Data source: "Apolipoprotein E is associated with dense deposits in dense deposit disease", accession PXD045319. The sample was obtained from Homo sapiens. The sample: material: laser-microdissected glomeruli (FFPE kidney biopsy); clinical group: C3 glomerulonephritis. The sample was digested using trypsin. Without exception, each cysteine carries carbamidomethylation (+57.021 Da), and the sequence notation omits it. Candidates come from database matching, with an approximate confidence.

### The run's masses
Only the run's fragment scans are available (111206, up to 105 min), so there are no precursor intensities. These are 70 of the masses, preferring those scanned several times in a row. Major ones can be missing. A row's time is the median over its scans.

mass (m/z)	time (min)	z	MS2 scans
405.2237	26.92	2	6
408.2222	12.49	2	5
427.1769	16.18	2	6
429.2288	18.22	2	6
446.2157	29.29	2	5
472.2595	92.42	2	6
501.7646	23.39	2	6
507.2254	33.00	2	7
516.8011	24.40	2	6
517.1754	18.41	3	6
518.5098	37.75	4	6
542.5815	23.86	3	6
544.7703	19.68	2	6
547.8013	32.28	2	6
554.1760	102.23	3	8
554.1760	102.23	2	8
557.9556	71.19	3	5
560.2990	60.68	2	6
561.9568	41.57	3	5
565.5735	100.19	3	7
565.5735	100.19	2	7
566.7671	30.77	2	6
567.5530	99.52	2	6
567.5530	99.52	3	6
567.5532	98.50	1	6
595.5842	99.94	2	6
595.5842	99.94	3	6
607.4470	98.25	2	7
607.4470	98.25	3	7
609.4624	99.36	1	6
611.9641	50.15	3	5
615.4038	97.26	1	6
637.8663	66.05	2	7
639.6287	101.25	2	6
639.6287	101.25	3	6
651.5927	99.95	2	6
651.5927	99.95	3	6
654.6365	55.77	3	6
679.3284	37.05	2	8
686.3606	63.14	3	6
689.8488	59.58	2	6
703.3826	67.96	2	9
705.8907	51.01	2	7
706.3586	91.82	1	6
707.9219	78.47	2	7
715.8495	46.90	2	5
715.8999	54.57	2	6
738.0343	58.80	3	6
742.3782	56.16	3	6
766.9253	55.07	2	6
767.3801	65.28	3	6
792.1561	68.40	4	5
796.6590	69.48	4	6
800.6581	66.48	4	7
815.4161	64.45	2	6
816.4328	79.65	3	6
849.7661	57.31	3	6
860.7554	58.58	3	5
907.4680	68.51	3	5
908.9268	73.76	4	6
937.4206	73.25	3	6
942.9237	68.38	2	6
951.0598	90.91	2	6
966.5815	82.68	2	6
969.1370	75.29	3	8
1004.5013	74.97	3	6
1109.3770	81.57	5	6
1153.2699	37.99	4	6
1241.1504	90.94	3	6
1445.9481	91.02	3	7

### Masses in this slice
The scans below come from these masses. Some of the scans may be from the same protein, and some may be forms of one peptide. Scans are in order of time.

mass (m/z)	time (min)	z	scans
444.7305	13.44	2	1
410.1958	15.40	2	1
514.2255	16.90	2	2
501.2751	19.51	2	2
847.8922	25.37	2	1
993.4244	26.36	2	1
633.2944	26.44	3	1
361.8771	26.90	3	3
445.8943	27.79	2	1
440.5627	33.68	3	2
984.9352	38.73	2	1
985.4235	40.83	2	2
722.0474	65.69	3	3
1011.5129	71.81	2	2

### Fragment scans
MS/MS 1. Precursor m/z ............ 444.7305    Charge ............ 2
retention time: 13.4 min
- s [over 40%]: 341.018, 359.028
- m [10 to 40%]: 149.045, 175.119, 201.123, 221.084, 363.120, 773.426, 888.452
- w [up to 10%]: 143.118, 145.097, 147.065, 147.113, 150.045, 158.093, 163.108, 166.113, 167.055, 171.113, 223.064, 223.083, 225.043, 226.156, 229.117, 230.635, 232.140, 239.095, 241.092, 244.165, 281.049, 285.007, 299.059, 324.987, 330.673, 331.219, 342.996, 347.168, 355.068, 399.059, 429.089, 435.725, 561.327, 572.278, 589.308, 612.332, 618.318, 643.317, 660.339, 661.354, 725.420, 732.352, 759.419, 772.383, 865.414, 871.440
Sequence: DLAEERR
Confidence: strong
Peaks accounted for: 175.119 y1; 331.219 y2; 589.308 y4; 660.339 y5; 330.673 y5^2; 773.426 y6; 229.117 b2; 158.093 y1-NH3; 572.278 y4-NH3; 643.317 y5-NH3; 201.123 a2; 435.725 parent-H2O^2; 888.452 parent

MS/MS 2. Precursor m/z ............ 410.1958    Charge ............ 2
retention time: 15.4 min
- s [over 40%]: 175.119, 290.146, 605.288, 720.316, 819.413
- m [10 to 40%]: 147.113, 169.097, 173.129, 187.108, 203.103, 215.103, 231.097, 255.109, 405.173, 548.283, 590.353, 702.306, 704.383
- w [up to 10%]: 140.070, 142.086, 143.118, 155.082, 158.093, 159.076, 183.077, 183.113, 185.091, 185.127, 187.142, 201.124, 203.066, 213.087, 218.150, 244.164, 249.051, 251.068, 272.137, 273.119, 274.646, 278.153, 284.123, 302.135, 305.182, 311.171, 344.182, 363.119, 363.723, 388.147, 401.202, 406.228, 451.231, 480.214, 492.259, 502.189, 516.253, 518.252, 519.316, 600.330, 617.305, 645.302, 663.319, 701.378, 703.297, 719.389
Sequence: VDSIDDR
Confidence: very strong
Peaks accounted for: 175.119 y1; 290.146 y2; 405.173 y3; 518.252 y4; 605.288 y5; 720.316 y6; 215.103 b2; 302.135 b3; 158.093 y1-NH3; 272.137 y2-H2O; 273.119 y2-NH3; 388.147 y3-NH3; 702.306 y6-H2O; 284.123 b3-H2O; 187.108 a2; 173.129 int. SI-CO; 183.113 int. SI-H2O; 201.124 int. SI; 203.066 int. DS
Likely also present: TEALTSAK (2+, m/z 410.72): 147.113 y1; 218.150 y2; 231.097 b2; 305.182 y3; 406.228 y4; 519.316 y5; 590.353 y6; 719.389 y7

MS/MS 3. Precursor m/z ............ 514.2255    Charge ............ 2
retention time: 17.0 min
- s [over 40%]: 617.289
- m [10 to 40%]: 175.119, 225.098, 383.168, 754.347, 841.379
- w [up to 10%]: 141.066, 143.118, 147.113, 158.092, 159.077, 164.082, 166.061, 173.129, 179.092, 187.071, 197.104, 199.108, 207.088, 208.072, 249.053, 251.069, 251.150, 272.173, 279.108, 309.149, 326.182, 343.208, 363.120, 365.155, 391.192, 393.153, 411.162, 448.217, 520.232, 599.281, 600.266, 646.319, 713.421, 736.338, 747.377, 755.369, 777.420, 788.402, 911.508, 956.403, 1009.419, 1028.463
Sequence: ADSHPESER
Confidence: very strong
Peaks accounted for: 175.119 y1; 391.192 y3; 520.232 y4; 617.289 y5; 309.149 y5^2; 754.347 y6; 841.379 y7; 956.403 y8; 187.071 b2; 411.162 b4; 158.092 y1-NH3; 599.281 y5-H2O; 600.266 y5-NH3; 736.338 y6-H2O; 393.153 b4-H2O; 159.077 a2; 383.168 a4; 197.104 int. SH-CO; 207.088 int. SH-H2O; 225.098 int. SH

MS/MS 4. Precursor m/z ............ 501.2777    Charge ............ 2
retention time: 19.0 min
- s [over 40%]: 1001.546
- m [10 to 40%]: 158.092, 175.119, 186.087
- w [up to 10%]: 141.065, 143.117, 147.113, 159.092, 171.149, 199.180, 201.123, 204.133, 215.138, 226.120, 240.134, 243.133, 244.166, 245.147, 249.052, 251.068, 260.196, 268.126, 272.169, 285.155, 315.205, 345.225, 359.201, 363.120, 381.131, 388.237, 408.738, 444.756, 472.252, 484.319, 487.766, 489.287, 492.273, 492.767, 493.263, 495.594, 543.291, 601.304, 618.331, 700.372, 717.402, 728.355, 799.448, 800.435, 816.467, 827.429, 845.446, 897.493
Sequence: NAVVETGRR
Confidence: very strong
Peaks accounted for: 175.119 y1; 388.237 y3; 489.287 y4; 245.147 y4^2; 618.331 y5; 717.402 y6; 359.201 y6^2; 816.467 y7; 408.738 y7^2; 186.087 b2; 285.155 b3; 827.429 b8; 601.304 y5-NH3; 700.372 y6-NH3; 799.448 y7-NH3; 268.126 b3-NH3; 158.092 a2; 492.273 parent-H2O^2; 492.767 parent-NH3^2; 1001.546 parent

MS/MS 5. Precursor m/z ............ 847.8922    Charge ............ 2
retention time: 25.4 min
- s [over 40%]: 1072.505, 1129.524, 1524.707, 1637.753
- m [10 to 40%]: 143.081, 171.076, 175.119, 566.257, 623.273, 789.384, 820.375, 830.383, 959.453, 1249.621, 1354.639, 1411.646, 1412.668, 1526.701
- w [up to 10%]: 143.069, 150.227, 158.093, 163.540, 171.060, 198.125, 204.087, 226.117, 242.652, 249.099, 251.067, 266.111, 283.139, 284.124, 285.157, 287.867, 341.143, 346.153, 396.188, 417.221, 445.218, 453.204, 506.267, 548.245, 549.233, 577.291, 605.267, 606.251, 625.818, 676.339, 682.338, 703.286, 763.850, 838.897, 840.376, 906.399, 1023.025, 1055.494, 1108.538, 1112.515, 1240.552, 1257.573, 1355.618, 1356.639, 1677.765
Sequence: GP[Oxidation]P[Oxidation]GPQGP[Oxidation]P[Oxidation]GP[Oxidation]P[Oxidation]GPSFR
Confidence: moderate
Peaks accounted for: 175.119 y1; 506.267 y4; 676.339 y6; 789.384 y7; 959.453 y9; 1072.505 y10; 1129.524 y11; 1257.573 y12; 1354.639 y13; 1411.646 y14; 1524.707 y15; 1637.753 y16; 171.076 b2; 284.124 b3; 341.143 b4; 566.257 b6; 623.273 b7; 906.399 b10; 158.093 y1-NH3; 1055.494 y10-NH3; 1112.515 y11-NH3; 1240.552 y12-NH3; 266.111 b3-H2O; 548.245 b6-H2O; 549.233 b6-NH3; 605.267 b7-H2O; 606.251 b7-NH3; 143.081 a2; 838.897 parent-H2O^2; 198.125 int. PQ-CO; 226.117 int. PQ; 283.139 int. GPQ; 396.188 int. P[Oxidation]GPQ

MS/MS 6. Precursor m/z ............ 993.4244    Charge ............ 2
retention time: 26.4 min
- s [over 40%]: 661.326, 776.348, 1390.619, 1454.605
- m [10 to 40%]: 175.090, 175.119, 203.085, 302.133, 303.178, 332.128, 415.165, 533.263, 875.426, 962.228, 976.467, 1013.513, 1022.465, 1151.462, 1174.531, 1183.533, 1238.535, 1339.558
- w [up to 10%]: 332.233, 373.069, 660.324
Sequence: MAETVDTSEM[Oxidation]VN[Deamidated]GATEQR
Confidence: very strong
Peaks accounted for: 175.119 y1; 303.178 y2; 533.263 y4; 661.326 y6; 776.348 y7; 875.426 y8; 1022.465 y9; 1238.535 y11; 1454.605 y13; 203.085 b2; 332.128 b3; 1174.531 y11-CH4SO; 1390.619 y13-CH4SO; 415.165 b4-H2O; 175.090 a2; 302.133 int. AET

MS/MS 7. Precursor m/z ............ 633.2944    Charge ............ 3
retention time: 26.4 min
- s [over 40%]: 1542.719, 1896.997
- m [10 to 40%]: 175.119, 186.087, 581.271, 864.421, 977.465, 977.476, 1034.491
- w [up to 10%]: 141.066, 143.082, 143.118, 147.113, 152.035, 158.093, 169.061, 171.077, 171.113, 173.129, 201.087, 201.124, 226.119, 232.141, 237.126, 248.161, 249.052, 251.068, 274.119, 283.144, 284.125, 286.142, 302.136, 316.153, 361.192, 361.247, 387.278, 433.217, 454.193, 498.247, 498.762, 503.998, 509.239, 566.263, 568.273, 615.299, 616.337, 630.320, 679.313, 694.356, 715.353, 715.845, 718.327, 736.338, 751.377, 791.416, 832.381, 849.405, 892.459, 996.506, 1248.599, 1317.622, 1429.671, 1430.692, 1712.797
Sequence: GQP[Oxidation]GP[Oxidation]P[Oxidation]GPQGP[Oxidation]P[Oxidation]GIGYEGR
Confidence: weak
Runners-up: GQP[Oxidation]GP[Oxidation]PGP[Oxidation]QGP[Oxidation]P[Oxidation]GIGYEGR (very weak); GQP[Oxidation]GPP[Oxidation]GP[Oxidation]QGP[Oxidation]P[Oxidation]GIGYEGR (very weak)
Positional isomers that this scan does not fully resolve.
Fragments explained for the first candidate: 175.119 y1; 232.141 y2; 581.271 y5; 694.356 y6; 751.377 y7; 864.421 y8; 977.465 y9; 1034.491 y10; 1429.671 y14; 715.353 y14^2; 1542.719 y15; 1712.797 y17; 186.087 b2; 736.338 b8; 1317.622 b14; 509.239 y10-NH3^2; 169.061 b2-NH3; 718.327 b8-H2O; 158.093 a2; 143.082 int. P[Oxidation]G-CO; 143.118 int. GI-CO; 171.077 int. P[Oxidation]G; 171.113 int. GI; 226.119 int. PQ; 284.125 int. P[Oxidation]GP[Oxidation]; 454.193 int. P[Oxidation]GP[Oxidation]P[Oxidation]G

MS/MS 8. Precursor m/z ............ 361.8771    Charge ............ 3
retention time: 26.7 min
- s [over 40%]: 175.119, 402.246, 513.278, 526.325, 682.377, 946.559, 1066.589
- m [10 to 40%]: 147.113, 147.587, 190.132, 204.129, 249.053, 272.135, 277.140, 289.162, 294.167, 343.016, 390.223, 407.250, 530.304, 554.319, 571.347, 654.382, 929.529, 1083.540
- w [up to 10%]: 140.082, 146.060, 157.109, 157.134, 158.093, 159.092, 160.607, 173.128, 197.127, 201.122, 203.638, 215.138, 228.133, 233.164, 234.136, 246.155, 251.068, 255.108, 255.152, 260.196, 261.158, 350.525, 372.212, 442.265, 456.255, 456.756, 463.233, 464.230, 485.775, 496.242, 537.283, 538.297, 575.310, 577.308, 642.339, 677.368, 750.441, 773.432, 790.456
Sequence: HRLFQLNR
Confidence: very strong
Peaks accounted for: 175.119 y1; 289.162 y2; 402.246 y3; 530.304 y4; 677.368 y5; 790.456 y6; 946.559 y7; 294.167 b2; 147.587 b2^2; 407.250 b3; 204.129 b3^2; 554.319 b4; 682.377 b5; 157.109 y1-H2O; 158.093 y1-NH3; 272.135 y2-NH3; 513.278 y4-NH3; 773.432 y6-NH3; 929.529 y7-NH3; 277.140 b2-NH3; 390.223 b3-NH3; 526.325 a4; 654.382 a5; 228.133 int. LN; 233.164 int. LF-CO; 261.158 int. LF

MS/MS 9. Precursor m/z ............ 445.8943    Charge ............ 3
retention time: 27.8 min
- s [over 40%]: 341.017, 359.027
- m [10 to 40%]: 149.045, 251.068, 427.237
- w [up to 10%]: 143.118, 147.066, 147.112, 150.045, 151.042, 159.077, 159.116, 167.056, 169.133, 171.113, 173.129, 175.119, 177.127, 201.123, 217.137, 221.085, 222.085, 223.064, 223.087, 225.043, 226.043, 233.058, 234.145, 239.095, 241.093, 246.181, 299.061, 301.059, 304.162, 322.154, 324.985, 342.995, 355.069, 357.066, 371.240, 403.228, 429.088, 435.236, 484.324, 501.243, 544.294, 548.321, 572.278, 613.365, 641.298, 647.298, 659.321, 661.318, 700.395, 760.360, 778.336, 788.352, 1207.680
Sequence: NRETASELLM[Oxidation]R
Confidence: strong
Peaks accounted for: 175.119 y1; 322.154 y2; 435.236 y3; 548.321 y4; 501.243 b4; 572.278 b5; 788.352 b7; 371.240 y3-CH4SO; 484.324 y4-CH4SO; 613.365 y5-CH4SO; 700.395 y6-CH4SO; 641.298 b6-H2O; 760.360 a7

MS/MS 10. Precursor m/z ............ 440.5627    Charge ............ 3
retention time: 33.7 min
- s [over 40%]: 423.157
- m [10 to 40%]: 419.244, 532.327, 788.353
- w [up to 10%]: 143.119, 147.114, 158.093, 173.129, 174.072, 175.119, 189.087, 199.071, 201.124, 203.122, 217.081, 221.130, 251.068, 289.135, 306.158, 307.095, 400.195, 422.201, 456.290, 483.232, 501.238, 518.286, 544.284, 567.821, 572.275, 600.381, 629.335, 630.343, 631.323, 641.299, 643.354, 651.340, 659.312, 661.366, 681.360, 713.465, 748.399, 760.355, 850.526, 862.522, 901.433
Compared with scan 9, this peptide measures about 15.99 Da lighter. Shared peaks include scan 9's b4, b5, b7 and y1. Shifted by that mass: scan 9's y2 to 306.158, y3 to 419.244, y4 to 532.327.
Sequence: NRETASELLMR
Confidence: very strong
Peaks accounted for: 175.119 y1; 306.158 y2; 419.244 y3; 532.327 y4; 661.366 y5; 748.399 y6; 400.195 b3; 501.238 b4; 572.275 b5; 659.312 b6; 788.353 b7; 901.433 b8; 158.093 y1-NH3; 289.135 y2-NH3; 643.354 y5-H2O; 483.232 b4-H2O; 641.299 b6-H2O; 544.284 a5; 760.355 a7

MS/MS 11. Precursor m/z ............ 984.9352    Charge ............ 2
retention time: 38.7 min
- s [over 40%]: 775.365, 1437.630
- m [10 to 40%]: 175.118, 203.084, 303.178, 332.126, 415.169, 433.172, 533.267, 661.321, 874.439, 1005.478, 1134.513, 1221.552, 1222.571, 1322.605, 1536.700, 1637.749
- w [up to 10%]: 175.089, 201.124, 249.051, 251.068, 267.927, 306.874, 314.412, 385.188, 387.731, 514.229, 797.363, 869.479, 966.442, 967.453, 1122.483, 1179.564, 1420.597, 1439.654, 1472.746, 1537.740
Relative to scan 6, this peptide measures about 16.98 Da lighter. The peaks in common include scan 6's b2, b3, y1, y2, y4 and y6. Moved by the same mass: scan 6's y9 to 1005.478, y11 to 1221.552, y13 to 1437.630.
Sequence: MAETVDTSEMVNGATEQR
Confidence: very strong
Peaks accounted for: 175.118 y1; 303.178 y2; 533.267 y4; 661.321 y6; 775.365 y7; 874.439 y8; 1005.478 y9; 1134.513 y10; 1221.552 y11; 1322.605 y12; 1437.630 y13; 1536.700 y14; 1637.749 y15; 203.084 b2; 332.126 b3; 433.172 b4; 1420.597 y13-NH3; 415.169 b4-H2O; 514.229 b5-H2O; 175.089 a2; 201.124 int. TV

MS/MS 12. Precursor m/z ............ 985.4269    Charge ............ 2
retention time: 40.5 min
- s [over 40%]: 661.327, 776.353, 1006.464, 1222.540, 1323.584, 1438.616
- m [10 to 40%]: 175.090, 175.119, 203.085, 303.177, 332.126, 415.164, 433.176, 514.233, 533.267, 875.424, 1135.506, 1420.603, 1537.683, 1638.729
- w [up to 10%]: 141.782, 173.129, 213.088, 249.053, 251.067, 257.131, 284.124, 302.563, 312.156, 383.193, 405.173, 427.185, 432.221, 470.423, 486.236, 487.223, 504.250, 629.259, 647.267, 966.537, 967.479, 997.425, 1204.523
Compared with scan 11, the neutral mass is about 0.98 Da heavier. Recurring here: scan 11's b2, b3, b4, y1, y2, y4 and y6. Moved by the same mass: that scan's y7 to 776.353, y8 to 875.424, y9 to 1006.464, y10 to 1135.506, y11 to 1222.540.
Sequence: MAETVDTSEMVN[Deamidated]GATEQR
Confidence: very strong
Peaks accounted for: 175.119 y1; 303.177 y2; 432.221 y3; 533.267 y4; 661.327 y6; 776.353 y7; 875.424 y8; 1006.464 y9; 1135.506 y10; 1222.540 y11; 1323.584 y12; 1438.616 y13; 1537.683 y14; 1638.729 y15; 203.085 b2; 332.126 b3; 433.176 b4; 647.267 b6; 1204.523 y11-H2O; 1420.603 y13-H2O; 415.164 b4-H2O; 514.233 b5-H2O; 629.259 b6-H2O; 175.090 a2

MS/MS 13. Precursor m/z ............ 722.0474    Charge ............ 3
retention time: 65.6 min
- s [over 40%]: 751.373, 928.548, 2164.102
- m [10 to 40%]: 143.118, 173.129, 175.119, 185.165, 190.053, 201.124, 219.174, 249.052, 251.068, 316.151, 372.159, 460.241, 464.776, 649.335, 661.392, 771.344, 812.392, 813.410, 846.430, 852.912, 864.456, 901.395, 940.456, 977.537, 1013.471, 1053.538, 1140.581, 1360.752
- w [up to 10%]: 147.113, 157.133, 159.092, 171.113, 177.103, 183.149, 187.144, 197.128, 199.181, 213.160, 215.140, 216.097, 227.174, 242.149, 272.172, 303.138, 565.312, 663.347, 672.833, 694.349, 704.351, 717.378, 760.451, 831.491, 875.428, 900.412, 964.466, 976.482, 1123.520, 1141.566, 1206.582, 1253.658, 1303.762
Sequence: LVSQDNFGFDLPAVEAATK[Methyl]K
Confidence: very weak
Peaks accounted for: 147.113 y1; 661.392 y6; 760.451 y7; 831.491 y8; 928.548 y9; 464.776 y9^2; 1360.752 y13; 976.482 y18^2; 213.160 b2; 1123.520 b10; 185.165 a2

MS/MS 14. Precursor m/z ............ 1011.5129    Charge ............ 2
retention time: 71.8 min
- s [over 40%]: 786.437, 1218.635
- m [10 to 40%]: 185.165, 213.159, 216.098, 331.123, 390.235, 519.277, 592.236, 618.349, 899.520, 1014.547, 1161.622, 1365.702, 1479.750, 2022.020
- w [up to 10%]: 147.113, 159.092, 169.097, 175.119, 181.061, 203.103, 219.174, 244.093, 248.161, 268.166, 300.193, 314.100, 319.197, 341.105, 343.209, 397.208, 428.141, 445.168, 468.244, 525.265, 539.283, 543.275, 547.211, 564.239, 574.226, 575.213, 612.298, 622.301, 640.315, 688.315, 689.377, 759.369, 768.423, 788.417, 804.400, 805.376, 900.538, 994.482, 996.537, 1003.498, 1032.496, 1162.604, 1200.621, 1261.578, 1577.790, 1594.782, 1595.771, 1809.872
Sequence: LVSQDNFGFDLPAVEAATK
Confidence: very strong
Peaks accounted for: 147.113 y1; 248.161 y2; 319.197 y3; 390.235 y4; 519.277 y5; 618.349 y6; 689.377 y7; 786.437 y8; 899.520 y9; 1014.547 y10; 1161.622 y11; 1218.635 y12; 1365.702 y13; 1479.750 y14; 1594.782 y15; 1809.872 y17; 213.159 b2; 300.193 b3; 543.275 b5; 804.400 b7; 768.423 y8-H2O; 996.537 y10-H2O; 1200.621 y12-H2O; 525.265 b5-H2O; 185.165 a2; 2022.020 parent; 169.097 int. PA; 216.098 int. SQ; 244.093 int. QD; 268.166 int. PAV; 331.123 int. SQD; 397.208 int. DLPA; 445.168 int. SQDN; 468.244 int. PAVEA; 539.283 int. PAVEAA

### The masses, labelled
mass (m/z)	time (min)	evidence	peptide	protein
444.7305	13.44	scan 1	DLAEERR	SPTBN1
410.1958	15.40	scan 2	VDSIDDR	SPTBN1
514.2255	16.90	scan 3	ADSHPESER	SPTBN1
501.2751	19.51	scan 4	NAVVETGRR	SPTBN1
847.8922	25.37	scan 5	GP[Oxidation]P[Oxidation]GPQGP[Oxidation]P[Oxidation]GP[Oxidation]P[Oxidation]GPSFR (uncertain)	COL18A1, if the peptide is right
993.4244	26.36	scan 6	MAETVDTSEM[Oxidation]VN[Deamidated]GATEQR	SPTBN1
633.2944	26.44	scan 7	GQP[Oxidation]GP[Oxidation]P[Oxidation]GPQGP[Oxidation]P[Oxidation]GIGYEGR (uncertain)	COL18A1, if the peptide is right
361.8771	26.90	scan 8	HRLFQLNR	SPTBN1
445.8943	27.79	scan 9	NRETASELLM[Oxidation]R	SPTBN1
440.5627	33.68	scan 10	NRETASELLMR	SPTBN1
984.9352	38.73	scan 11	MAETVDTSEMVNGATEQR	SPTBN1
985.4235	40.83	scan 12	MAETVDTSEMVN[Deamidated]GATEQR	SPTBN1
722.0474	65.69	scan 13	LVSQDNFGFDLPAVEAATK[Methyl]K (only a guess)	SPTBN1, if the peptide is right
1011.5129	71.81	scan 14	LVSQDNFGFDLPAVEAATK	SPTBN1

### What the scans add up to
- Scans 1, 2, 3, 4, 6, 8, 9, 10, 11, 12 and 14: 8 peptides of Spectrin beta chain, non-erythrocytic 1 (SPTBN1, Q01082). These scans cover residues 444-462, 1226-1234, 1250-1256, 1260-1270, 1660-1668, 1685-1691, 1698-1705 and 2141-2158 of its 2364 residues. Scan 13 may belong here too.